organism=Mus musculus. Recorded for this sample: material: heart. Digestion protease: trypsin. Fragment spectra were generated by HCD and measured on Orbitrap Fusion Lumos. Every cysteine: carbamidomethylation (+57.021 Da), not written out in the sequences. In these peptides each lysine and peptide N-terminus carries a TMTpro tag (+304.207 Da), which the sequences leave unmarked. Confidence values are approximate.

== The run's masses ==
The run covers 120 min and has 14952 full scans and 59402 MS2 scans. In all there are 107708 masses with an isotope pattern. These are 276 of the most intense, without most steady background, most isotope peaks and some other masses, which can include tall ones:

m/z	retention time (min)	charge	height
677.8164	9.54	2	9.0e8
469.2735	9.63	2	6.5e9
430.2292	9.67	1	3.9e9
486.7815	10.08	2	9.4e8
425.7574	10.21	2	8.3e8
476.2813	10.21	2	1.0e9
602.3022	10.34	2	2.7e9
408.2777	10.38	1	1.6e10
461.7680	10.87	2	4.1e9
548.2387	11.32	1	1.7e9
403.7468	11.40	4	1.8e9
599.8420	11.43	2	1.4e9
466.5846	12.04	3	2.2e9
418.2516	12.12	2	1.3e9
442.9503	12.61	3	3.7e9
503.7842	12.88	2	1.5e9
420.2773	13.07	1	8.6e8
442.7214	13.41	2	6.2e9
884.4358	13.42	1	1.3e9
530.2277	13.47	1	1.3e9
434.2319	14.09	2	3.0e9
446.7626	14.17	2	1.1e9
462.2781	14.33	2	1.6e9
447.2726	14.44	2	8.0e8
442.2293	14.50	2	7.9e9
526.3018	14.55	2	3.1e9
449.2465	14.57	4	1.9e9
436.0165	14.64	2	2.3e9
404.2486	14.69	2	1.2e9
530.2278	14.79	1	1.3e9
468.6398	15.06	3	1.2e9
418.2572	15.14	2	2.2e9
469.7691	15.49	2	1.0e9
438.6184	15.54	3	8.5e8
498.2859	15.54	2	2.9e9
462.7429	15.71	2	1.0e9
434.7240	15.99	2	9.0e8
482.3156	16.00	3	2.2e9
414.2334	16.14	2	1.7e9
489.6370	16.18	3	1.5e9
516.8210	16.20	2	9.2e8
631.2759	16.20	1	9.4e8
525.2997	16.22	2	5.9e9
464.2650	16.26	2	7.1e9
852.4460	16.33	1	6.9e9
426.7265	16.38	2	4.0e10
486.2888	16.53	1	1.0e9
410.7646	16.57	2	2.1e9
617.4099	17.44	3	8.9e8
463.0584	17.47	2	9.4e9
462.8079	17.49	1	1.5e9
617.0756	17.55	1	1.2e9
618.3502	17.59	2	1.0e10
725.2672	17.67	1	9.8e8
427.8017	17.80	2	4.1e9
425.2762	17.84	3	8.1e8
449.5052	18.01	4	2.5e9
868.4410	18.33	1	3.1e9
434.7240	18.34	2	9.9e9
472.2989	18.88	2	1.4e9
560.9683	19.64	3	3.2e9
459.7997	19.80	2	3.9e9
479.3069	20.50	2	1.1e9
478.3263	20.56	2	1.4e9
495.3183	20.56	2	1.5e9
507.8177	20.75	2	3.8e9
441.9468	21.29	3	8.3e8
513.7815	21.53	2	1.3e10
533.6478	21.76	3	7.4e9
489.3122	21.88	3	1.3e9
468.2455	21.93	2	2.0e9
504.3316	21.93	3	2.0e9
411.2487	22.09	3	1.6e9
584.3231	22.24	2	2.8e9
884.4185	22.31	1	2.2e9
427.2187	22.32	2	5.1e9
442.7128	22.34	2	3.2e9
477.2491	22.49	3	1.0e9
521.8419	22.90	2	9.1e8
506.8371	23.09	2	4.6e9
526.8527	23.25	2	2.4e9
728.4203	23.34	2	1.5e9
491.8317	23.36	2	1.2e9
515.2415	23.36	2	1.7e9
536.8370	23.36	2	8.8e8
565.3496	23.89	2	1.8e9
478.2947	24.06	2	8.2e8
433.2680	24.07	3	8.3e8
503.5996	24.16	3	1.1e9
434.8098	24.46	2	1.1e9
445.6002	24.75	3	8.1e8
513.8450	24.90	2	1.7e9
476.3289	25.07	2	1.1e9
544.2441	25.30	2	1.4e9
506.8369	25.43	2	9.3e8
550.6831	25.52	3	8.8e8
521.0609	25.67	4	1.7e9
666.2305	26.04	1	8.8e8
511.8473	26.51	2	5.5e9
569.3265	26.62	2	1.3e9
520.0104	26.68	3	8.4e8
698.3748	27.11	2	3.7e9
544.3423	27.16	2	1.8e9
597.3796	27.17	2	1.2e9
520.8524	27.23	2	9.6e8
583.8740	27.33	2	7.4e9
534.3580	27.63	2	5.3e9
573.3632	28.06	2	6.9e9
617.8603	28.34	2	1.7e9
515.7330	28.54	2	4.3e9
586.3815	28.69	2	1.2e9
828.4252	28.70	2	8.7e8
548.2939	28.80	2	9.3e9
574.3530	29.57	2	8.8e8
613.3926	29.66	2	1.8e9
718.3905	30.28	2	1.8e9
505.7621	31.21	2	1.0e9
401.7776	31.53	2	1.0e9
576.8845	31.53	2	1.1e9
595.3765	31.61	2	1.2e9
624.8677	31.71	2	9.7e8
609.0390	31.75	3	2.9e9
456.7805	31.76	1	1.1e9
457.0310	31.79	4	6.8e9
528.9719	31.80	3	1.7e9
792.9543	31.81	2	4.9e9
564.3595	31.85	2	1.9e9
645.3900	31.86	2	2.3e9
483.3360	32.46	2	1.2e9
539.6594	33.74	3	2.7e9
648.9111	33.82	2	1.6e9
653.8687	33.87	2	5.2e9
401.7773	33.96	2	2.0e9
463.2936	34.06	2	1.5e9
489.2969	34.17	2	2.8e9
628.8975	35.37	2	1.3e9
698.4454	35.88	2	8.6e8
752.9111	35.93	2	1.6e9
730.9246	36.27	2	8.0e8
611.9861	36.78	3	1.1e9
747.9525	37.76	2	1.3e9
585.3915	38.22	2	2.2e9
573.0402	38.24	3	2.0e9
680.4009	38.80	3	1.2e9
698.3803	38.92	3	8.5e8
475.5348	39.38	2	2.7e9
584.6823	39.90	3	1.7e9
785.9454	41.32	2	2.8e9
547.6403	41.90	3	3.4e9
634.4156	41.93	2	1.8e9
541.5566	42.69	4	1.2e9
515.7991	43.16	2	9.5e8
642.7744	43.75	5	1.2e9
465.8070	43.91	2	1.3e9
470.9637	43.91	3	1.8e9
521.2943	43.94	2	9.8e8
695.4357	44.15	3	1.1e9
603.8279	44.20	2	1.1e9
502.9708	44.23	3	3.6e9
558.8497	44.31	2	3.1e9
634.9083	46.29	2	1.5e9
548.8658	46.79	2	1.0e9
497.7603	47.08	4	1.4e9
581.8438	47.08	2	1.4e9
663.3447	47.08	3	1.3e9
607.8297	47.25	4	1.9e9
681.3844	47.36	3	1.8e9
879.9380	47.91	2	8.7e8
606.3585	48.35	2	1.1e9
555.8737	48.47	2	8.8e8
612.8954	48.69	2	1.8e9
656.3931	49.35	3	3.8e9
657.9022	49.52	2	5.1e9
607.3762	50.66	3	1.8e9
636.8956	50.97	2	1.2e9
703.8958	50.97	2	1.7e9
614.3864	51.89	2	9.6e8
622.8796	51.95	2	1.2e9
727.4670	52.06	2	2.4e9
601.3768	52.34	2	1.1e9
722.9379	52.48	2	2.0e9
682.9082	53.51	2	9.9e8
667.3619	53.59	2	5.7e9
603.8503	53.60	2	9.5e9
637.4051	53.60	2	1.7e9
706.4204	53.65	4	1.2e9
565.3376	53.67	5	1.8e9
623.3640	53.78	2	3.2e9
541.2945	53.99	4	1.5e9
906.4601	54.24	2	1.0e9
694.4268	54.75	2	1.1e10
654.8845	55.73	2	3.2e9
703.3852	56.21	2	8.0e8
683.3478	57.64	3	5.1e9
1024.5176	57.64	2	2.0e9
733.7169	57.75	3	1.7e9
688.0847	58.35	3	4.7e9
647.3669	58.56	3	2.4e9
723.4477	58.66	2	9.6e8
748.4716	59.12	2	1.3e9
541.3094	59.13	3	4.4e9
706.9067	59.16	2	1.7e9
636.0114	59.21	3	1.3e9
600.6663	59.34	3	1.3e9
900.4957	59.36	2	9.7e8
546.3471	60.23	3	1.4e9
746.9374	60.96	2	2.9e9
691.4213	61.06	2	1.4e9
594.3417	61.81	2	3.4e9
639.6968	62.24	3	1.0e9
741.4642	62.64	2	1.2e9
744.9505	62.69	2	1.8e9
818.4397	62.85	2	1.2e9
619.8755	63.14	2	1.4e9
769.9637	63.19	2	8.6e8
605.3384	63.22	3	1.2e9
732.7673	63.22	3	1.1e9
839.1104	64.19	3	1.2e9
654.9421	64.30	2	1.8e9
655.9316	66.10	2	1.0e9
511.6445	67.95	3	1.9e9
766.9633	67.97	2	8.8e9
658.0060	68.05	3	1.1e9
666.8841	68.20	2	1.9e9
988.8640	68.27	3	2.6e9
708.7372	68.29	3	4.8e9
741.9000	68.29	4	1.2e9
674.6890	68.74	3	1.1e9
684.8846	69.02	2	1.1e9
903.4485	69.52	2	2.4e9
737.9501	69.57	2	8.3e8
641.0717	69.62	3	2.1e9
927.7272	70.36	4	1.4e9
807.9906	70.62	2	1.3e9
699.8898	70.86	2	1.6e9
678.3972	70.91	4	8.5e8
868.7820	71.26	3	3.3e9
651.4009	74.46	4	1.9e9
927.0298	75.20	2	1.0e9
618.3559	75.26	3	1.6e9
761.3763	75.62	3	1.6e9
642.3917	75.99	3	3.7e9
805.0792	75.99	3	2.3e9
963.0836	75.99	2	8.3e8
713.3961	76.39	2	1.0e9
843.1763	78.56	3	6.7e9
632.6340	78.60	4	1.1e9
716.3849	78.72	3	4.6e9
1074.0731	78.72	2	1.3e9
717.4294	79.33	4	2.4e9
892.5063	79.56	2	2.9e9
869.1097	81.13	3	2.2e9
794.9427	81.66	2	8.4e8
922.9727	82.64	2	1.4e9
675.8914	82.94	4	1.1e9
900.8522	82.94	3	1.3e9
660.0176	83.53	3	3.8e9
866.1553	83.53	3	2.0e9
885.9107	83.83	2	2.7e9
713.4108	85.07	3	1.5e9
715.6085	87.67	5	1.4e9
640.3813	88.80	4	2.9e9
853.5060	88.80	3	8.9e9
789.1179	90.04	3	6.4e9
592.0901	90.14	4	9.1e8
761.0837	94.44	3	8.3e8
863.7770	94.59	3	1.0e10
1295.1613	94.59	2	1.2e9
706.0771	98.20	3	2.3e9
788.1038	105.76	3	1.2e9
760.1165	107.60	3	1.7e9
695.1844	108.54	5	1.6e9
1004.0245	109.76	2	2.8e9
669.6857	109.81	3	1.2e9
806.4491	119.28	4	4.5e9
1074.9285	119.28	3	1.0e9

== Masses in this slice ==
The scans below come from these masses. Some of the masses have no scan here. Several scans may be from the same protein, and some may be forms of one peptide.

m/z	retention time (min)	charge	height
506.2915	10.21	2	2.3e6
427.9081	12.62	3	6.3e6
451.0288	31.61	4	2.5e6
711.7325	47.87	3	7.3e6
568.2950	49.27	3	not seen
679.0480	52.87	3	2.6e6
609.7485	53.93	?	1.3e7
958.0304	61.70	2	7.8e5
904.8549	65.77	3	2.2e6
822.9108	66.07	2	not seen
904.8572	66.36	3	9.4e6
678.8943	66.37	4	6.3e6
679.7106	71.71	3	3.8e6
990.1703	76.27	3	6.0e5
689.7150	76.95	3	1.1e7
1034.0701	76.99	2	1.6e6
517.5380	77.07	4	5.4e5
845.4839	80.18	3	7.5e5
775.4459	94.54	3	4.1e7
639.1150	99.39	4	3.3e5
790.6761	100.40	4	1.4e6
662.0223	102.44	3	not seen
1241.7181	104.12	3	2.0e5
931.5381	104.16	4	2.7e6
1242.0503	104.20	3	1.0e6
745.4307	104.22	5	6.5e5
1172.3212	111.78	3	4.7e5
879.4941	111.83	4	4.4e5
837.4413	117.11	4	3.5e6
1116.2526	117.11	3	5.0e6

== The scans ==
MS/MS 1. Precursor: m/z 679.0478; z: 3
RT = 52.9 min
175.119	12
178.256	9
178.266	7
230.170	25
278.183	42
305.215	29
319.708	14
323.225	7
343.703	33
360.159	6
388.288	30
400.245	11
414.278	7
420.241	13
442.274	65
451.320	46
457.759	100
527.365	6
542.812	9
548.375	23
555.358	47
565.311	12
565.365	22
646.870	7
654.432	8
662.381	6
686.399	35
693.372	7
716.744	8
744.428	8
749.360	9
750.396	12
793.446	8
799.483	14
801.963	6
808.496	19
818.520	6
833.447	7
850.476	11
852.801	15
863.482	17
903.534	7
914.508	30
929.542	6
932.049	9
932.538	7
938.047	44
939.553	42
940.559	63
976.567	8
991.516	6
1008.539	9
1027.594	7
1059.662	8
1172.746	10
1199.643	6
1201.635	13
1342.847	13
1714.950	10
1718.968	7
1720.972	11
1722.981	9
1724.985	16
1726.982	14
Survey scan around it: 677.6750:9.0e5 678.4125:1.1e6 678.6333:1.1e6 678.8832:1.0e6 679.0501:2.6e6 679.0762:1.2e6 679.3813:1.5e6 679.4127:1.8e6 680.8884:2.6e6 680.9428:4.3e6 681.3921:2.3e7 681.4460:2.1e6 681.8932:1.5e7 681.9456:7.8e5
Shortlist:
* HIMIDLGTGNNNK (0.99)
Source protein: Thioredoxin-like protein 4A (Txnl4a, P83877)
Explained peaks: 278.18 = b2++, 305.22 = intact tag, 343.70 = b3++, 360.16 = int. MID, 400.25 = b4++, 414.28 = a1, 442.27 = b1, 451.32 = y1, 457.76 = b5++, 527.37 = a2, 542.81 = b7++, 555.36 = b2, 565.37 = y2, 662.38 = y3-NH3, 686.40 = b3, 793.45 = y4, 799.48 = b4, 833.45 = y5-NH3, 850.48 = y5, 914.51 = b5, 991.52 = y7-NH3, 1008.54 = y7, 1027.59 = b6

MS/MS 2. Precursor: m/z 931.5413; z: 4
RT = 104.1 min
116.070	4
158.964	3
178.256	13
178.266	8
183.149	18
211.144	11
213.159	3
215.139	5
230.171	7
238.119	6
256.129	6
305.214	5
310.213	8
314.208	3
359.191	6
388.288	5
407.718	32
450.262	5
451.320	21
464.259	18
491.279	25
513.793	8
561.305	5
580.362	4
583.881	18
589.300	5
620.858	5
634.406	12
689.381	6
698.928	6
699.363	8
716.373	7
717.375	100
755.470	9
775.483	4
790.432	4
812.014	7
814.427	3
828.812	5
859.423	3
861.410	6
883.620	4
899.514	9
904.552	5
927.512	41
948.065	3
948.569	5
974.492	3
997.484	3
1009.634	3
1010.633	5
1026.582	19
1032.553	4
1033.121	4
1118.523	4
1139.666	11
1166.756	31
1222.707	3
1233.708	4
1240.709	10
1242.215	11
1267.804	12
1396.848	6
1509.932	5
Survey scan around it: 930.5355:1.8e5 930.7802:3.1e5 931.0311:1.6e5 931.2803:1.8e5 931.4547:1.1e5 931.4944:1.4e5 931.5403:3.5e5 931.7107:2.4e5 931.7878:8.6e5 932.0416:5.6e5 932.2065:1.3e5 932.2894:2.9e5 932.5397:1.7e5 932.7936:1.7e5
Shortlist:
* GEPEPIVLTPGTYGLSNALLETPWKK (0.99)
Source protein: Transport and Golgi organization 2 homolog (Tango2, P54797)
Explained peaks: 183.15 = int. PI-CO, 211.14 = int. PI, 213.16 = int. IV, 215.14 = int. LT, 238.12 = int. TPG-H2O, 256.13 = int. TPG, 305.21 = intact tag, 310.21 = int. PIV, 314.21 = int. VLT, 451.32 = y1, 491.28 = b2, 583.88 = y4++, 589.30 = int. PGTYGL, 634.41 = y5++, 689.38 = a4, 698.93 = y6++, 699.36 = b4-H2O, 717.38 = b4, 755.47 = y7++, 812.01 = y8++, 814.43 = b5, 883.62 = y2, 899.51 = a6, 904.55 = y10++, 927.51 = b6, 948.07 = y11++, 948.57 = y11++ isotope, 1026.58 = b7, 1033.12 = y13++, 1139.67 = b8, 1166.76 = y4, 1222.71 = b9-H2O, 1233.71 = y17-NH3++, 1240.71 = b9, 1242.22 = y17++, 1267.80 = y5, 1396.85 = y6, 1509.93 = y7

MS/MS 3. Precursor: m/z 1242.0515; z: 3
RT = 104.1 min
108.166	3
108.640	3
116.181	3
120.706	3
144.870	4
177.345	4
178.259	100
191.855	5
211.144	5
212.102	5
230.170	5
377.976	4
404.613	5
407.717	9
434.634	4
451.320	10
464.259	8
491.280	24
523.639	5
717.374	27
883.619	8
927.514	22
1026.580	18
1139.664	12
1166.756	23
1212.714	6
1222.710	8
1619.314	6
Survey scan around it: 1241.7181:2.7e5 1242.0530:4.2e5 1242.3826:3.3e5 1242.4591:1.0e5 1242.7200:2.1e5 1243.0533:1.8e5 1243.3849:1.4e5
Shortlist:
* GEPEPIVLTPGTYGLSNALLETPWKK with an M+1 precursor (0.85)
Source protein: Transport and Golgi organization 2 homolog (Tango2, P54797)
Explained peaks: 211.14 = int. PI, 451.32 = y1, 491.28 = b2, 717.37 = b4, 883.62 = y2, 927.51 = b6, 1026.58 = b7, 1139.66 = b8, 1166.76 = y4, 1222.71 = b9-H2O

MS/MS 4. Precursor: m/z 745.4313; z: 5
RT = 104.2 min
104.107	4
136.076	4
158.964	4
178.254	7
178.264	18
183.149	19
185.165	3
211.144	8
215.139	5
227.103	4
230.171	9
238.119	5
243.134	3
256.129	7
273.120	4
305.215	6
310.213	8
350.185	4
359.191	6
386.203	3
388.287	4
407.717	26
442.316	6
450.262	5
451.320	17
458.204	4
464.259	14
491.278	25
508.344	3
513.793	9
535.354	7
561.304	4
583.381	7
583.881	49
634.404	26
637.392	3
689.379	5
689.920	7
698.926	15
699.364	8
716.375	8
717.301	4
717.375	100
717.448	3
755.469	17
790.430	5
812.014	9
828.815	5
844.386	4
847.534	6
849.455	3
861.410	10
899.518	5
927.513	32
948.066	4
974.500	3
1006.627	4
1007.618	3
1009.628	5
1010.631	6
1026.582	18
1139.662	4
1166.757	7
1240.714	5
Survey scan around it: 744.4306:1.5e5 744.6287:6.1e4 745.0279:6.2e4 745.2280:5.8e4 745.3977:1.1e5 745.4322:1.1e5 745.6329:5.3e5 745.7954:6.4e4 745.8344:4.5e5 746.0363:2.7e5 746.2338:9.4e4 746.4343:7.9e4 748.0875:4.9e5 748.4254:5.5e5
The same neutral mass as scan 2, at another charge and at about the same time. Shared peaks include scan 2's y1, y4, y4++, y5++, y6++, y7++, y8++ and y11++.
Shortlist:
* GEPEPIVLTPGTYGLSNALLETPWKK (0.99)
Source protein: Transport and Golgi organization 2 homolog (Tango2, P54797)
Explained peaks: 136.08 = Y immonium, 183.15 = int. PI-CO, 211.14 = int. PI, 215.14 = int. LT, 227.10 = int. EP, 238.12 = int. TPG-H2O, 243.13 = int. LE, 256.13 = int. TPG, 273.12 = int. SNA, 305.22 = intact tag, 310.21 = int. PIV, 386.20 = int. LSNA, 442.32 = y2++, 451.32 = y1, 491.28 = b2, 535.35 = y3++, 583.88 = y4++, 634.40 = y5++, 689.38 = a4, 689.92 = y6-H2O++, 698.93 = y6++, 699.36 = b4-H2O, 717.38 = b4, 755.47 = y7++, 812.01 = y8++, 847.53 = y9++, 899.52 = a6, 927.51 = b6, 948.07 = y11++, 1026.58 = b7, 1139.66 = b8, 1166.76 = y4, 1240.71 = b9

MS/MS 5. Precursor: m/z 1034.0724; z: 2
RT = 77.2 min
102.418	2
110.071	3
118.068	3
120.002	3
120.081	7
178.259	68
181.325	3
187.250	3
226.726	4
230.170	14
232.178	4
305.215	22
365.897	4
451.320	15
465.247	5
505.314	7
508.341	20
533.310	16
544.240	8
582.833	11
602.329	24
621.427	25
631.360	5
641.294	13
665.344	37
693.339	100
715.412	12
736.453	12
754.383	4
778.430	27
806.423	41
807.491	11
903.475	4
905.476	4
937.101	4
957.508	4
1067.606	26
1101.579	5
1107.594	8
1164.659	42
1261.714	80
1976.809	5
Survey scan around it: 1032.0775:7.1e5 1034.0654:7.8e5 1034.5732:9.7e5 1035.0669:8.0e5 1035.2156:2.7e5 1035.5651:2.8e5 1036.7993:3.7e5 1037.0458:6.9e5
Shortlist:
* PMCIPPPYADLGK (0.99)
Source protein: Non-selective voltage-gated ion channel VDAC2 (Vdac2, Q60930)
Explained peaks: 305.22 = intact tag, 451.32 = y1, 505.31 = a2, 508.34 = y2, 533.31 = b2, 544.24 = int. PPYAD, 582.83 = y8++, 621.43 = y3, 631.36 = y9++, 641.29 = int. PPPYAD, 665.34 = a3, 693.34 = b3, 736.45 = y4, 778.43 = a4, 806.42 = b4, 807.49 = y5, 903.48 = b5, 1067.61 = y7, 1164.66 = y8, 1261.71 = y9

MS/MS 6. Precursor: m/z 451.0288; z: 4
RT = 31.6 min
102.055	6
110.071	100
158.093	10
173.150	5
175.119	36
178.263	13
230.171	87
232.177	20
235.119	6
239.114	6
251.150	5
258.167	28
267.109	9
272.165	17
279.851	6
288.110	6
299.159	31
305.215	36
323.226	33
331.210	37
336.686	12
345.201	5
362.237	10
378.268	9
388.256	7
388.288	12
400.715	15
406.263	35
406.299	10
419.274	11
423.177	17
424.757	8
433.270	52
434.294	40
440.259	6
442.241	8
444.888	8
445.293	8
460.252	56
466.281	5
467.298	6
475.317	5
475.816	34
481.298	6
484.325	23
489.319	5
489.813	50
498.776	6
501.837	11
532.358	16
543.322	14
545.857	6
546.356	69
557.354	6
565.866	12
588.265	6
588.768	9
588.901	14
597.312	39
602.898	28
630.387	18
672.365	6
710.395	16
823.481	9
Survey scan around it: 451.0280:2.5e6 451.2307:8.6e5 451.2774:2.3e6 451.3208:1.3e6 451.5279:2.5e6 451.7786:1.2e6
Shortlist:
* GLRPHLLIHEGVR (0.99)
Source protein: Phospholysine phosphohistidine inorganic pyrophosphate phosphatase (Lhpp, Q9D7I5)
Explained peaks: 102.06 = E immonium, 110.07 = H immonium, 158.09 = y1-NH3, 175.12 = y1, 235.12 = int. PH, 239.11 = int. HE-CO, 251.15 = int. HL, 267.11 = int. HE, 299.16 = y5++, 305.22 = intact tag, 331.21 = y3, 362.24 = b1, 424.76 = b5-NH3++, 433.27 = b5++, 442.24 = y4-H2O, 460.25 = y4, 475.32 = b2, 481.30 = b6-NH3++, 489.81 = b6++, 546.36 = b7++, 597.31 = y5, 602.90 = b8++, 710.40 = y6, 823.48 = y7

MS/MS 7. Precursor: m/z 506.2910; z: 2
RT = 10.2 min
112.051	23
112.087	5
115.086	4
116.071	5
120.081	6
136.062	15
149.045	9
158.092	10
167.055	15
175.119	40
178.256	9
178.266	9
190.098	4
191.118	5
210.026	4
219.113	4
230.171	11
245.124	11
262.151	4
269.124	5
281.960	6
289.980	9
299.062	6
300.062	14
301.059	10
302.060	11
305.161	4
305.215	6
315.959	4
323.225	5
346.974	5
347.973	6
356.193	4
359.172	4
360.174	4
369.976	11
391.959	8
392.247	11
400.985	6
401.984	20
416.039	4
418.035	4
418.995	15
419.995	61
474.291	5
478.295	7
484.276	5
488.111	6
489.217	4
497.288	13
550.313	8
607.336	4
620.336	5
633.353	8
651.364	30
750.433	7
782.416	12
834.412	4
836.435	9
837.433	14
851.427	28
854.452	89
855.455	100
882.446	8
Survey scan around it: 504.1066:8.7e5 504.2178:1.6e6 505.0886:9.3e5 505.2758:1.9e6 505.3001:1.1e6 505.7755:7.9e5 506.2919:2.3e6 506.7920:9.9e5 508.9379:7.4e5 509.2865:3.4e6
Shortlist:
* SSATVSR (0.99)
Source protein: Sorting nexin (Snx18, Q8C788)
Explained peaks: 112.09 = R-NH3 immonium, 158.09 = y1-NH3, 175.12 = y1, 245.12 = y2-NH3, 262.15 = y2, 305.22 = intact tag, 392.25 = b1, 497.29 = precursor-H2O++, 550.31 = b3, 620.34 = y6, 633.35 = b4-H2O, 651.36 = b4, 750.43 = b5

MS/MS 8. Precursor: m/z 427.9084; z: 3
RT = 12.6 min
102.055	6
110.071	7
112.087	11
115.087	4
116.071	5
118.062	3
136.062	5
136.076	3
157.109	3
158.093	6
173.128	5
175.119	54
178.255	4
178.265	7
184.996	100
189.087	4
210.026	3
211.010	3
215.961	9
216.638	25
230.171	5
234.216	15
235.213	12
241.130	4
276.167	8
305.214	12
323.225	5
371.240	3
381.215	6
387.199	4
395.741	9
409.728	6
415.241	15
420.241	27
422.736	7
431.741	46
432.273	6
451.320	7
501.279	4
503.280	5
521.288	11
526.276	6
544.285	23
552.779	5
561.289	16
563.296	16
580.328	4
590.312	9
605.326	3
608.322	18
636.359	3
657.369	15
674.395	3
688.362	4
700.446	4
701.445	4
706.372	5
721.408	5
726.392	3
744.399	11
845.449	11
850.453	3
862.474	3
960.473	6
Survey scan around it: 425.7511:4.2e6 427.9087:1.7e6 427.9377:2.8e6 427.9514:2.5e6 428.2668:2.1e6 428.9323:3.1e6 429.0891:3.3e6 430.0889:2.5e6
Shortlist:
* DTSLETRR (0.99)
Source protein: Bifunctional purine biosynthesis protein ATIC (Atic, Q9CWJ9)
Explained peaks: 102.06 = E immonium, 112.09 = R-NH3 immonium, 157.11 = y1-H2O, 158.09 = y1-NH3, 175.12 = y1, 189.09 = int. TS, 216.64 = y3++, 305.21 = intact tag, 381.22 = y6++, 387.20 = int. ETR, 415.24 = y3-NH3, 420.24 = b1, 422.74 = y7-H2O++, 431.74 = y7++, 503.28 = b2-H2O, 521.29 = b2, 544.29 = y4-NH3, 580.33 = a3, 590.31 = b3-H2O, 608.32 = b3, 657.37 = y5-NH3, 674.40 = y5, 721.41 = b4, 744.40 = y6-NH3, 845.45 = y7-NH3, 850.45 = b5, 862.47 = y7

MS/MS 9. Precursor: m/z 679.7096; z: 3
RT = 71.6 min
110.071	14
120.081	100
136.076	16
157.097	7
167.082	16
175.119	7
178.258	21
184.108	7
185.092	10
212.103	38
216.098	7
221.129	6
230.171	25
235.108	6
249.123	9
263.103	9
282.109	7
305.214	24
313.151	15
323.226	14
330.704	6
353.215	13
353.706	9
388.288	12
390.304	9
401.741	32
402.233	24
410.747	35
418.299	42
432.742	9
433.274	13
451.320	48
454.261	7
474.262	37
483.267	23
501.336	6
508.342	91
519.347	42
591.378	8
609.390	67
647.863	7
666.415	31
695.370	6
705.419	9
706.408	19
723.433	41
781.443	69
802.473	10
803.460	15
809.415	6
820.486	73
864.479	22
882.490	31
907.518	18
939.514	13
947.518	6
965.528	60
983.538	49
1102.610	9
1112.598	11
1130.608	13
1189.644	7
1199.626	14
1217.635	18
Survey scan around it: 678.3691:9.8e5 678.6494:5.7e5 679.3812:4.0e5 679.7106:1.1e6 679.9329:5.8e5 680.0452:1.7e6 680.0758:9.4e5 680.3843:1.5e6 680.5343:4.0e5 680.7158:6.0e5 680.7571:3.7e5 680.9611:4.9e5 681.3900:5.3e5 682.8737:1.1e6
Shortlist:
* LTFDTTFSPNTGK (0.99)
Source protein: Non-selective voltage-gated ion channel VDAC2 (Vdac2, Q60930)
Explained peaks: 120.08 = F immonium, 157.10 = int. SP-CO, 167.08 = int. SP-H2O, 184.11 = int. PN-CO, 185.09 = int. SP, 212.10 = int. PN, 216.10 = int. NT, 221.13 = int. TF-CO, 235.11 = int. FS, 249.12 = int. TF, 263.10 = int. FD, 305.21 = intact tag, 313.15 = int. PNT, 353.22 = y4-H2O++, 353.71 = y4-NH3++, 390.30 = a1, 401.74 = y5-H2O++, 402.23 = y5-NH3++, 410.75 = y5++, 418.30 = b1, 451.32 = y1, 454.26 = y6++, 501.34 = b2-H2O, 508.34 = y2, 519.35 = b2, 591.38 = y3-H2O, 609.39 = y3, 666.42 = b3, 705.42 = y4-H2O, 706.41 = y4-NH3, 723.43 = y4, 781.44 = b4, 802.47 = y5-H2O, 803.46 = y5-NH3, 820.49 = y5, 864.48 = b5-H2O, 882.49 = b5, 907.52 = y6, 965.53 = b6-H2O, 983.54 = b6, 1102.61 = a7, 1112.60 = b7-H2O, 1130.61 = b7, 1189.64 = a8, 1199.63 = b8-H2O, 1217.64 = b8

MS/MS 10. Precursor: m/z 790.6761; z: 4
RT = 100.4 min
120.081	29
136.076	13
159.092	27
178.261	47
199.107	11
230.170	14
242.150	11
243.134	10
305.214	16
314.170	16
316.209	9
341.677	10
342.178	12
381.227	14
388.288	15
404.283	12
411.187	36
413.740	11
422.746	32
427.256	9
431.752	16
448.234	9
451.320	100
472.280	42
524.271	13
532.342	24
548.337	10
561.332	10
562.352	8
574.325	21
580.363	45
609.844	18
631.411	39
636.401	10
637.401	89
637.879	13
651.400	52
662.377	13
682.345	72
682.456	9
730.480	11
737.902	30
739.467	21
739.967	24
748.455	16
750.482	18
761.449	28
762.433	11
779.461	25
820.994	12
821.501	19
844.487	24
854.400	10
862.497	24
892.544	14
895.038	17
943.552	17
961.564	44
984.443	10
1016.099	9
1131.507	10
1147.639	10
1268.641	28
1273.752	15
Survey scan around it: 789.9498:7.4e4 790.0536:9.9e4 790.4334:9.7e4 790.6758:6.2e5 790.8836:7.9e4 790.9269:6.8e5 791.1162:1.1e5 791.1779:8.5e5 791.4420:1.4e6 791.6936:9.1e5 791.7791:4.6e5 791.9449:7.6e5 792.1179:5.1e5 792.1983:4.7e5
Shortlist:
* VQVVSIKDYFLEFEGDPHCLR (0.90)
Source protein: Guanine nucleotide-binding protein subunit alpha-13 (Gna13, P27601)
Explained peaks: 120.08 = F immonium, 136.08 = Y immonium, 305.21 = intact tag, 341.68 = y5++, 404.28 = b1, 448.23 = y3, 532.34 = b2, 631.41 = b3, 682.35 = y5, 730.48 = b4, 739.47 = b8++, 739.97 = b8++ isotope, 820.99 = b9++, 821.50 = b9++ isotope, 854.40 = y7
Probable second peptide in the scan: AGQTVTVWAANAGVTASPPTDLIWK (4+, m/z 791.45): 451.32 = y1, 561.33 = b3, 637.40 = y2, 662.38 = b4, 750.48 = y3, 761.45 = b5, 862.50 = b6, 961.56 = b7, 1147.64 = b8, 1273.75 = y8

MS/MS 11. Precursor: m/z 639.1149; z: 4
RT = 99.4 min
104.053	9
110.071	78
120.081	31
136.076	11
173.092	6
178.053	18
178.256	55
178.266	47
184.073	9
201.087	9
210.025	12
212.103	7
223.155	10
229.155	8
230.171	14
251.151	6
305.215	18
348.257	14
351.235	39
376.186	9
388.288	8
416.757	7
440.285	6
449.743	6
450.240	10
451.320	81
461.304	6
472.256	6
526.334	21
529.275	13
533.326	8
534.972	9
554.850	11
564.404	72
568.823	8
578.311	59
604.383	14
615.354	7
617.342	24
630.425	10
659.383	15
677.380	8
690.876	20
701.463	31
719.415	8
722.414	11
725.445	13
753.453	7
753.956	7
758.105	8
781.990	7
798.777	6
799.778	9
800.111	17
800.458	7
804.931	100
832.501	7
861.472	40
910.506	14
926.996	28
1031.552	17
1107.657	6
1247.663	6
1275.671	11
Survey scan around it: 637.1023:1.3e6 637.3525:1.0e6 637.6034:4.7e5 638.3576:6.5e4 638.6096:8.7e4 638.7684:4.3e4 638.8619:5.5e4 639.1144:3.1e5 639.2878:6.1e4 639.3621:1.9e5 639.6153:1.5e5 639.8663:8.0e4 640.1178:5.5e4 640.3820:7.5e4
Shortlist:
* ASDLRDTGIFLDLMHLK (0.99)
Source protein: X-ray repair cross-complementing protein 6 (Xrcc6, P23475)
Explained peaks: 104.05 = M immonium, 110.07 = H immonium, 120.08 = F immonium, 223.16 = int. HL-CO, 251.15 = int. HL, 305.22 = intact tag, 348.26 = a1, 351.24 = y3++, 376.19 = int. FLD, 416.76 = y4++, 451.32 = y1, 564.40 = y2, 578.31 = b3, 617.34 = b9++, 659.38 = y14+++, 690.88 = b10++, 701.46 = y3, 804.93 = b12++, 832.50 = y4, 861.47 = b13++, 927.00 = b14++

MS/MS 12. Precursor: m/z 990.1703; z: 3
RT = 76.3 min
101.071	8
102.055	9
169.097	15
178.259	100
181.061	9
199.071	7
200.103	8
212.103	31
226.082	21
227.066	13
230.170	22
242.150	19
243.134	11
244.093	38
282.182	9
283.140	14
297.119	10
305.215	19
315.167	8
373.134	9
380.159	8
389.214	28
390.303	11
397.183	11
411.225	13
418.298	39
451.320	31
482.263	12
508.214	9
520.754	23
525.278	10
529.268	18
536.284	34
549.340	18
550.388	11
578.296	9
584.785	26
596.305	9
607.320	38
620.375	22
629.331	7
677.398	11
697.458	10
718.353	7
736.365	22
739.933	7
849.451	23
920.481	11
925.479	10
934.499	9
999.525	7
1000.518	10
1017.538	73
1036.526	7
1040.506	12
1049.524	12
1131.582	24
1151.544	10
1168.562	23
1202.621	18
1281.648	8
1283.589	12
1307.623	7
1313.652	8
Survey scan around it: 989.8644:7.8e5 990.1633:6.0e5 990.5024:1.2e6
Shortlist: none found

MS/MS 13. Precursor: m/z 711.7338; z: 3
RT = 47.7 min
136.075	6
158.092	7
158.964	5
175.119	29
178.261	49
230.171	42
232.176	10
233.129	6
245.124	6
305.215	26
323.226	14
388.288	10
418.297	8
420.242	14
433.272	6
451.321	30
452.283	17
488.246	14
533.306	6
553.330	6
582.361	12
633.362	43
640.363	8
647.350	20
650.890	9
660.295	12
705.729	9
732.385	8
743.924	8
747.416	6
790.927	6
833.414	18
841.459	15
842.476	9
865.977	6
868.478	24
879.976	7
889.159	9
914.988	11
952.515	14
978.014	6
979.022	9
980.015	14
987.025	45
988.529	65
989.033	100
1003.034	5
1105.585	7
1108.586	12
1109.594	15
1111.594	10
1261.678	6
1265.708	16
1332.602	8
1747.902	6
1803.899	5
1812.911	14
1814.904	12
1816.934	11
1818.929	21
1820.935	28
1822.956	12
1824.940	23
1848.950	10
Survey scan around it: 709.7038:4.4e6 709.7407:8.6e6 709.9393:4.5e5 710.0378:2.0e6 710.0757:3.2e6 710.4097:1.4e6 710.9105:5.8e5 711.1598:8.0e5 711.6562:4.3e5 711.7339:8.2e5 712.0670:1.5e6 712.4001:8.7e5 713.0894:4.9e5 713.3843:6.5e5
Shortlist:
* FTSLDKGENGTLSR (0.99)
Source protein: Calcineurin B homologous protein 1 (Chp1, P61022)
Explained peaks: 158.09 = y1-NH3, 175.12 = y1, 245.12 = y2-NH3, 305.22 = intact tag, 452.28 = b1, 533.31 = y5, 553.33 = b2, 633.36 = y9++, 640.36 = b3, 647.35 = y6, 650.89 = b6++, 705.73 = precursor-H2O+++, 743.92 = b8++, 747.42 = y11++, 790.93 = y12++, 833.41 = y8, 841.46 = y13++, 868.48 = b5, 879.98 = b11++, 1265.71 = y9

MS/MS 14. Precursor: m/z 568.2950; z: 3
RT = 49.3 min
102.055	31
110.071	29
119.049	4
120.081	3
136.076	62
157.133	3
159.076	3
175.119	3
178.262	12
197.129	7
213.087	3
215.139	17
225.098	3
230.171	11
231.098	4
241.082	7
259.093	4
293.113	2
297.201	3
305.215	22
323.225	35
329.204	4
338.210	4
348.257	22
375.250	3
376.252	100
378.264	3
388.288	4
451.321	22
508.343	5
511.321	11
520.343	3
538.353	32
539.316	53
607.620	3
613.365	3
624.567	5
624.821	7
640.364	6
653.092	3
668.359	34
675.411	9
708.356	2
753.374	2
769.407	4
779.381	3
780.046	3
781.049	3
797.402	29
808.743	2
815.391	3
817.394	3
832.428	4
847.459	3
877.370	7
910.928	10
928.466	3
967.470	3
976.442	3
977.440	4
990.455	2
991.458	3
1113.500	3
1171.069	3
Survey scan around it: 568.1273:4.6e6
Shortlist: not identified

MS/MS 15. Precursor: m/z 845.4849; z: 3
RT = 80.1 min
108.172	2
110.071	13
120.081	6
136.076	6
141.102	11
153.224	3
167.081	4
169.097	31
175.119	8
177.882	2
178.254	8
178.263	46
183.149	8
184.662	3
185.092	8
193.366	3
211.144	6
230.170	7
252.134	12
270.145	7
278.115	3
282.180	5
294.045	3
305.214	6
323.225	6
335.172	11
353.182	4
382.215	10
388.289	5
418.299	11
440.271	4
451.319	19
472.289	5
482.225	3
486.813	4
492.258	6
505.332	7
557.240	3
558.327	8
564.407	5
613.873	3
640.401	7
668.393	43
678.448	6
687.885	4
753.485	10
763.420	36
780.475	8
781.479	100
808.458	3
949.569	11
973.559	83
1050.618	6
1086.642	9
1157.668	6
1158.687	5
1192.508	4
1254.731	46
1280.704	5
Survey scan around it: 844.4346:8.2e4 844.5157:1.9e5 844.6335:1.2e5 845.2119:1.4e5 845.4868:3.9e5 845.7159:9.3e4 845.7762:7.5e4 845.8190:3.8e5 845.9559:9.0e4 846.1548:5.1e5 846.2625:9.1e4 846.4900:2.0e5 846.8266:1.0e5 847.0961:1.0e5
Shortlist:
* LSYLPATTEPALPIPGHSLPR (0.99)
Source protein: Sphingosine kinase 2 (Sphk2, Q9JIA7)
Explained peaks: 110.07 = H immonium, 136.08 = Y immonium, 141.10 = int. PA-CO, 169.10 = int. PA, 175.12 = y1, 183.15 = int. LP-CO, 211.14 = int. LP, 252.13 = int. PAT-H2O, 270.15 = int. PAT, 282.18 = int. LPA, 305.21 = intact tag, 382.22 = y7++, 418.30 = b1, 472.29 = y4, 492.26 = int. PGHSL, 505.33 = b2, 640.40 = a3, 668.39 = b3, 753.49 = a4, 763.42 = y7, 781.48 = b4, 949.57 = b6, 973.56 = y9, 1050.62 = b7, 1086.64 = y10, 1254.73 = y12, 1280.70 = b9

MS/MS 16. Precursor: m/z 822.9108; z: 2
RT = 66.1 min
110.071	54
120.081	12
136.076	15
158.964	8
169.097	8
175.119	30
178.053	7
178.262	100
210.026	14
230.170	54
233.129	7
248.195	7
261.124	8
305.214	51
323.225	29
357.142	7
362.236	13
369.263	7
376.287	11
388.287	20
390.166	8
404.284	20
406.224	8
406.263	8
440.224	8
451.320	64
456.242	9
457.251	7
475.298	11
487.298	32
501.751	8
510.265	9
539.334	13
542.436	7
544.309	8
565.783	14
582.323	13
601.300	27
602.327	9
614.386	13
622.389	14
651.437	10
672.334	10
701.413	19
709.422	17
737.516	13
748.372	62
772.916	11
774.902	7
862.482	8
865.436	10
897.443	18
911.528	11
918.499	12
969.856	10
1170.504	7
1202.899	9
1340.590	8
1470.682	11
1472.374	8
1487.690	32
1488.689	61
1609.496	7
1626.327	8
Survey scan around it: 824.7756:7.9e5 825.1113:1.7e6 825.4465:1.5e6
Shortlist:
* GLFCDFGSPANR (0.99)
Source protein: CCN family member 2 (Ccn2, P29268)
Explained peaks: 120.08 = F immonium, 175.12 = y1, 305.21 = intact tag, 362.24 = b1, 440.22 = y4-NH3, 457.25 = y4, 601.30 = y6, 622.39 = b3, 748.37 = y7, 897.44 = b5, 1170.50 = y10

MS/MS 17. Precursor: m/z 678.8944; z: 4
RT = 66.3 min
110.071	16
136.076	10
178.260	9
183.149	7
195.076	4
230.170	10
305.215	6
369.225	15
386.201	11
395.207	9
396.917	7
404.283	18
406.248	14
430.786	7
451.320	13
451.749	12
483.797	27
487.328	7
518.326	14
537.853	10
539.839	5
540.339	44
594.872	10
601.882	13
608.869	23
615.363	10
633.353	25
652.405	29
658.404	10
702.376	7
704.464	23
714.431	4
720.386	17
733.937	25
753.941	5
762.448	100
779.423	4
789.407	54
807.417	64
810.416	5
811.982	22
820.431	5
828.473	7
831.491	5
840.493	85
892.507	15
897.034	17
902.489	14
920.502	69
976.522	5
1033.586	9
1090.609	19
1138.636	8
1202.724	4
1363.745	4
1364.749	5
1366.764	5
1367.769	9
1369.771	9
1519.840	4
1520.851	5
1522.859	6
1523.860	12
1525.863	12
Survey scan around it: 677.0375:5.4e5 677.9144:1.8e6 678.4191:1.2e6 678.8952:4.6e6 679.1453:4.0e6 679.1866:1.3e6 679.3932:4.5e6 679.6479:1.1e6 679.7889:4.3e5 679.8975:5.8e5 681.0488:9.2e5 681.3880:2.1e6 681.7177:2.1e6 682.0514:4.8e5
Shortlist:
* VNN(+0.98)SSLIGVGYTQTLRPGVK (0.98)
Source protein: Non-selective voltage-gated ion channel VDAC2 (Vdac2, Q60930)
Explained peaks: 136.08 = Y immonium, 305.22 = intact tag, 404.28 = b1, 430.79 = y5++, 451.32 = y1, 487.33 = y6++, 518.33 = b2, 537.85 = y7++, 601.88 = y8++, 633.35 = b3, 652.41 = y9++, 702.38 = b4-H2O, 704.46 = y4, 720.39 = b4, 733.94 = y10++, 753.94 = y11-NH3++, 762.45 = y11++, 779.42 = a5, 789.41 = b5-H2O, 807.42 = b5, 811.98 = y12++, 831.49 = y13-H2O++, 840.49 = y13++, 892.51 = a6, 897.03 = y14++, 902.49 = b6-H2O, 920.50 = b6, 1033.59 = b7, 1090.61 = b8

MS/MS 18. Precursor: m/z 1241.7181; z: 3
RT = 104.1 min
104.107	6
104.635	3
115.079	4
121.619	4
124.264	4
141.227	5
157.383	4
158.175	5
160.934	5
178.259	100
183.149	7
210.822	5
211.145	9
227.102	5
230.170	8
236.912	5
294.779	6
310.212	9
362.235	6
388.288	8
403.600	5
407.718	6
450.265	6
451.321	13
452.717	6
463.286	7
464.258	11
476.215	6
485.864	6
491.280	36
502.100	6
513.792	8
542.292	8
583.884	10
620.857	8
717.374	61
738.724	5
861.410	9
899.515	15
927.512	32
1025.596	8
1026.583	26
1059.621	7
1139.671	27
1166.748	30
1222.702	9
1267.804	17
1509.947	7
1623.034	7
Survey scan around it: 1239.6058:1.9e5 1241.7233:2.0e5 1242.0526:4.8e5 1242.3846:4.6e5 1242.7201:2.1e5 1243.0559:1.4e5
The same neutral mass as scan 2, at another charge and at about the same time. Shared peaks include that scan's b6, b7, b8, y1, y4, y4++, y5 and y7.
Shortlist:
* GEPEPIVLTPGTYGLSNALLETPWKK (0.90)
Source protein: Transport and Golgi organization 2 homolog (Tango2, P54797)
Explained peaks: 183.15 = int. PI-CO, 211.15 = int. PI, 227.10 = int. EP, 310.21 = int. PIV, 362.24 = b1, 451.32 = y1, 463.29 = a2, 476.22 = int. PGTYG, 491.28 = b2, 583.88 = y4++, 717.37 = b4, 899.52 = a6, 927.51 = b6, 1026.58 = b7, 1139.67 = b8, 1166.75 = y4, 1222.70 = b9-H2O, 1267.80 = y5, 1509.95 = y7, 1623.03 = y8

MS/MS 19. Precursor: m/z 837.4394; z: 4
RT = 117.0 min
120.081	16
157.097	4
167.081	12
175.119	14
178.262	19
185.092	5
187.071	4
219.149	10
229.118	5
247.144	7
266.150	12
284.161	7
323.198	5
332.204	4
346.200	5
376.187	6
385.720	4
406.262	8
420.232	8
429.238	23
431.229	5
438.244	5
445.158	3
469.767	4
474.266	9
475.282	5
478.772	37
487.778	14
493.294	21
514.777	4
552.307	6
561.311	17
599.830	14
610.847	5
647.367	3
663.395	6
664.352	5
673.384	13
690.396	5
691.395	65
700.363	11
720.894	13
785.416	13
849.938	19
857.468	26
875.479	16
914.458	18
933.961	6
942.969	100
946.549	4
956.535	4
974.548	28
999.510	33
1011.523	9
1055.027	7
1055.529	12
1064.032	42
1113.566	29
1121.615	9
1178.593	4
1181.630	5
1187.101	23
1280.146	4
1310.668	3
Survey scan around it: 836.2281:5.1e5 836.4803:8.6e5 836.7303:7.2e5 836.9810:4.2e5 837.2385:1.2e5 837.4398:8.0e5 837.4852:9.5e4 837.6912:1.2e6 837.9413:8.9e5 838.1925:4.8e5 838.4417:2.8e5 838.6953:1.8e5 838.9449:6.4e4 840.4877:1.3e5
Shortlist:
* TSPTPSVFVELGEEELEAVTARPEAVER (0.99)
Source protein: Bcl-2-like protein 13 (Bcl2l13, P59017)
Explained peaks: 120.08 = F immonium, 157.10 = int. SP-CO, 167.08 = int. SP-H2O, 175.12 = y1, 185.09 = int. SP, 187.07 = int. GE, 219.15 = int. VF-CO, 229.12 = int. VE, 247.14 = int. VF, 266.15 = int. PSV-H2O, 284.16 = int. PSV, 376.19 = int. FVE, 406.26 = b1, 431.23 = int. PSVF, 445.16 = int. GEEE, 474.27 = y4, 475.28 = b2-H2O, 493.29 = b2, 514.78 = y9++, 599.83 = y11++, 663.40 = a4, 664.35 = y12++, 673.38 = b4-H2O, 691.40 = b4, 700.36 = y6, 720.89 = y13++, 785.42 = y14++, 849.94 = y15++, 857.47 = b6-H2O, 875.48 = b6, 914.46 = y16++, 933.96 = y17-H2O++, 942.97 = y17++, 946.55 = a7, 956.54 = b7-H2O, 974.55 = b7, 999.51 = y18++, 1011.52 = y9-NH3, 1055.03 = y19-H2O++, 1055.53 = y19-H2O++ isotope, 1064.03 = y19++, 1113.57 = y20++, 1121.62 = b8, 1178.59 = y21-NH3++, 1181.63 = y11-NH3, 1187.10 = y21++, 1280.15 = y23++, 1310.67 = y12-NH3

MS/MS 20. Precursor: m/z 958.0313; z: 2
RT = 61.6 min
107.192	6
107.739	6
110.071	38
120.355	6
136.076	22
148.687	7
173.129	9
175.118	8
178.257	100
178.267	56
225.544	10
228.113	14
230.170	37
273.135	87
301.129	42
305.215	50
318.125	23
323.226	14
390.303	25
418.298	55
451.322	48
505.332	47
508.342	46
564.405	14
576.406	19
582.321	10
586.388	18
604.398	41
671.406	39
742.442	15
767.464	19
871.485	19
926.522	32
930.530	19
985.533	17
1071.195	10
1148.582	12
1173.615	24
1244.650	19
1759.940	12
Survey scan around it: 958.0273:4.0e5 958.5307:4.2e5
Shortlist:
* ISVYYNEAYGK (0.99)
Source protein: Tubulin beta-1 chain (Tubb1, A2AQ07)
Explained peaks: 136.08 = Y immonium, 305.22 = intact tag, 390.30 = a1, 418.30 = b1, 451.32 = y1, 505.33 = b2, 508.34 = y2, 576.41 = a3, 586.39 = b3-H2O, 604.40 = b3, 671.41 = y3, 742.44 = y4, 767.46 = b4, 871.49 = y5, 930.53 = b5, 985.53 = y6, 1148.58 = y7, 1173.62 = b7, 1244.65 = b8

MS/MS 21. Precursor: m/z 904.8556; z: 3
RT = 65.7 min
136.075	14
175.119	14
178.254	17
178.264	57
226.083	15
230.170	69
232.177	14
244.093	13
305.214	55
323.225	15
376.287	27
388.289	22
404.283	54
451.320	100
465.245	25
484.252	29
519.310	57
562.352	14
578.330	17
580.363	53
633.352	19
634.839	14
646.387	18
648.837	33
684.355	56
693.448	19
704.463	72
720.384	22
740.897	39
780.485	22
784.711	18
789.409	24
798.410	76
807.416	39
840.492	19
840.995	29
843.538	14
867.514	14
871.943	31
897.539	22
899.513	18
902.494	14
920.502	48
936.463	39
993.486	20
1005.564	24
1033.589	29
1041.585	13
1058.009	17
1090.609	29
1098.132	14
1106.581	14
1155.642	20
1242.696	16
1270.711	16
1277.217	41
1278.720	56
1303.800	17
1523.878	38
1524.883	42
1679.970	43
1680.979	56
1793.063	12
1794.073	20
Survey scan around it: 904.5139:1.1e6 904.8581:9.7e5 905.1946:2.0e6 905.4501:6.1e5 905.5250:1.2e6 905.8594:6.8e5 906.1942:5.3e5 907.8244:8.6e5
Same neutral mass as scan 17, at another charge. A modification may sit on another residue here, which would move the fragments between the two sites. Shared peaks include scan 17's b4, b5, b6, b7, b8, y1, y4 and y13++.
Shortlist:
* VN(+0.98)NSSLIGVGYTQTLRPGVK (0.95)
Source protein: Non-selective voltage-gated ion channel VDAC2 (Vdac2, Q60930)
Explained peaks: 136.08 = Y immonium, 305.21 = intact tag, 376.29 = a1, 404.28 = b1, 451.32 = y1, 519.31 = b2, 633.35 = b3, 704.46 = y4, 720.38 = b4, 789.41 = b5-H2O, 807.42 = b5, 840.49 = y13++, 841.00 = y13++ isotope, 843.54 = y5-NH3, 902.49 = b6-H2O, 920.50 = b6, 1033.59 = b7, 1090.61 = b8, 1303.80 = y9, 1523.88 = y11, 1524.88 = y11 isotope, 1679.97 = y13, 1680.98 = y13 isotope, 1793.06 = y14, 1794.07 = y14 isotope

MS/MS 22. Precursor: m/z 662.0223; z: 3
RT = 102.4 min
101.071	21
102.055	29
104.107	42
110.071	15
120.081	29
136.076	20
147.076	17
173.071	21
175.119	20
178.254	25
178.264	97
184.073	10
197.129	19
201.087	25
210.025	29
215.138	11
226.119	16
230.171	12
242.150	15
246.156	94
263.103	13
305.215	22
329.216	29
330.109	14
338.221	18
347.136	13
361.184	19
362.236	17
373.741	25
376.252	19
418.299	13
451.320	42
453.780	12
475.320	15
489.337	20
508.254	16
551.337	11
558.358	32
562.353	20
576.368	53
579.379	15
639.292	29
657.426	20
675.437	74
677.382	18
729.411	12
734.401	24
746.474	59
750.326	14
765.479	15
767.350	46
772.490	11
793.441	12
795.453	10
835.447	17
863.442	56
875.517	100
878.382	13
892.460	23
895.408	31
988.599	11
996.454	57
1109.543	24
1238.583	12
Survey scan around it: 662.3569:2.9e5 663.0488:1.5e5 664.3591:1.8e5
Shortlist:
* ALSVAELTQQMFDAR (0.99)
Source protein: Tubulin beta-1 chain (Tubb1, A2AQ07)
Explained peaks: 101.07 = Q immonium, 102.06 = E immonium, 120.08 = F immonium, 175.12 = y1, 197.13 = int. LT-H2O, 201.09 = int. AE, 215.14 = int. LT, 246.16 = y2, 263.10 = int. FD, 305.22 = intact tag, 361.18 = y3, 376.25 = b1, 489.34 = b2, 508.25 = y4, 558.36 = b3-H2O, 576.37 = b3, 639.29 = y5, 657.43 = b4-H2O, 675.44 = b4, 746.47 = b5, 750.33 = y6-NH3, 767.35 = y6, 875.52 = b6, 878.38 = y7-NH3, 895.41 = y7, 988.60 = b7, 996.45 = y8, 1109.54 = y9, 1238.58 = y10

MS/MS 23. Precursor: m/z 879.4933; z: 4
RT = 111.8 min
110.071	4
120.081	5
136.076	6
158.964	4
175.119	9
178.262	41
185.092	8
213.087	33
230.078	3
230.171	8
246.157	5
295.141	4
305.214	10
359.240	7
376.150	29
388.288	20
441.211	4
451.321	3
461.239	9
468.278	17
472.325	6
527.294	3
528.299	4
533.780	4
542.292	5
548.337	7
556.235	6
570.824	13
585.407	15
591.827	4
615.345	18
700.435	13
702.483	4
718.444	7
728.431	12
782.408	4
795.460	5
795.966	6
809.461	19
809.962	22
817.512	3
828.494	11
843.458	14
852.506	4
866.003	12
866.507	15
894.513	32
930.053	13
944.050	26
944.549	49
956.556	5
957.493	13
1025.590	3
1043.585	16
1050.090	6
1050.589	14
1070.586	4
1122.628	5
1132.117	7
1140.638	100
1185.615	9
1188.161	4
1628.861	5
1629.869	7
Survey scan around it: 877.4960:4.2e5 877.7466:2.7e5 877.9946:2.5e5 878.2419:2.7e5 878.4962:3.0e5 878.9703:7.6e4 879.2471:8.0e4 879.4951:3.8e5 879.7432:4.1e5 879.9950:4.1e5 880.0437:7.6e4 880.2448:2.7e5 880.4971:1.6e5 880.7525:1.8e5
Shortlist:
* YFLDNLDKLGVPDYIPSQQDILLAR (0.99)
Source protein: Guanine nucleotide-binding protein subunit alpha-13 (Gna13, P27601)
Explained peaks: 120.08 = F immonium, 136.08 = Y immonium, 175.12 = y1, 185.09 = int. PS, 213.09 = int. PD, 230.08 = int. DN, 246.16 = y2, 305.21 = intact tag, 359.24 = y3, 376.15 = int. PDY, 441.21 = int. PSQQ, 461.24 = int. YIPS, 468.28 = b1, 472.33 = y4, 548.34 = int. DK, 556.24 = int. PSQQD, 570.82 = y10++, 585.41 = y5, 615.35 = b2, 700.44 = y6, 702.48 = int. KLGV, 718.44 = int. DKLG, 728.43 = b3, 809.46 = b8++, 809.96 = b8++ isotope, 828.49 = y7, 843.46 = b4, 866.00 = b9++, 866.51 = b9++ isotope, 894.51 = b10++, 944.05 = b11++, 944.55 = b11++ isotope, 956.56 = y8, 957.49 = b5, 1043.59 = y9, 1050.09 = b13++, 1050.59 = b13++ isotope, 1070.59 = b6, 1122.63 = y10-H2O, 1140.64 = y10, 1185.62 = b7, 1188.16 = b15++, 1628.86 = y14, 1629.87 = y14 isotope

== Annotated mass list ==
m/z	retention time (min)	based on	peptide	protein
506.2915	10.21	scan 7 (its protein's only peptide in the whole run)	SSATVSR	Snx18 (rests on one peptide)
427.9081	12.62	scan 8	DTSLETRR	Atic
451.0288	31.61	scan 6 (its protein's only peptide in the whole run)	GLRPHLLIHEGVR	Lhpp (rests on one peptide)
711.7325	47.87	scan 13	FTSLDKGENGTLSR	Chp1
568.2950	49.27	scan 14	unassigned	-
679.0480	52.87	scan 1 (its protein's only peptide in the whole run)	HIMIDLGTGNNNK	Txnl4a (rests on one peptide)
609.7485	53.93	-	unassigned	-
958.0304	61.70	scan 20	ISVYYNEAYGK	Tubb1
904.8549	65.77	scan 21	VN(+0.98)NSSLIGVGYTQTLRPGVK	Vdac2
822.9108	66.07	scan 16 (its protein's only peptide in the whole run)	GLFCDFGSPANR	Ccn2 (rests on one peptide)
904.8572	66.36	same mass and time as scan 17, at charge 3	VNN(+0.98)SSLIGVGYTQTLRPGVK	Vdac2
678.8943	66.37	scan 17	VNN(+0.98)SSLIGVGYTQTLRPGVK	Vdac2
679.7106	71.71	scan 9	LTFDTTFSPNTGK	Vdac2
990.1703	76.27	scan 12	unassigned	-
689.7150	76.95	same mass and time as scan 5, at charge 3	PMCIPPPYADLGK	Vdac2
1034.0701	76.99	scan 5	PMCIPPPYADLGK	Vdac2
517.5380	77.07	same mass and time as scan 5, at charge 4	PMCIPPPYADLGK	Vdac2
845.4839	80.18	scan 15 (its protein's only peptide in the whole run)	LSYLPATTEPALPIPGHSLPR	Sphk2 (rests on one peptide)
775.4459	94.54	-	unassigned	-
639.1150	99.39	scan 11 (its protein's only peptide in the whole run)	ASDLRDTGIFLDLMHLK	Xrcc6 (rests on one peptide)
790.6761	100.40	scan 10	VQVVSIKDYFLEFEGDPHCLR	Gna13
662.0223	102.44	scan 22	ALSVAELTQQMFDAR	Tubb1
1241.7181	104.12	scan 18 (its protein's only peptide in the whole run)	GEPEPIVLTPGTYGLSNALLETPWKK	Tango2 (rests on one peptide)
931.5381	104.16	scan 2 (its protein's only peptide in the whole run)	GEPEPIVLTPGTYGLSNALLETPWKK	Tango2 (rests on one peptide)
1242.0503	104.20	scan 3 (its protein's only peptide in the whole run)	GEPEPIVLTPGTYGLSNALLETPWKK with an M+1 precursor	Tango2 (rests on one peptide)
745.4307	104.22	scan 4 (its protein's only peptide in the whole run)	GEPEPIVLTPGTYGLSNALLETPWKK	Tango2 (rests on one peptide)
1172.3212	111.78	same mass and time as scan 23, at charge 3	YFLDNLDKLGVPDYIPSQQDILLAR	Gna13
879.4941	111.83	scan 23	YFLDNLDKLGVPDYIPSQQDILLAR	Gna13
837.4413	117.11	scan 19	TSPTPSVFVELGEEELEAVTARPEAVER	Bcl2l13
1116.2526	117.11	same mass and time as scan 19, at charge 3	TSPTPSVFVELGEEELEAVTARPEAVER	Bcl2l13

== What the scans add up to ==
- Scans 5, 9, 17 and 21: 3 peptides of Non-selective voltage-gated ion channel VDAC2 (Vdac2, Q60930). These scans cover residues 12-24, 109-121 and 249-268 of its 295 residues.
- Scans 10 and 23: 2 peptides of Guanine nucleotide-binding protein subunit alpha-13 (Gna13, P27601). These scans cover residues 176-200 and 300-320 of its 377 residues.
- Scans 20 and 22: 2 peptides of Tubulin beta-1 chain (Tubb1, A2AQ07). These scans cover residues 47-57 and 283-297 of its 451 residues.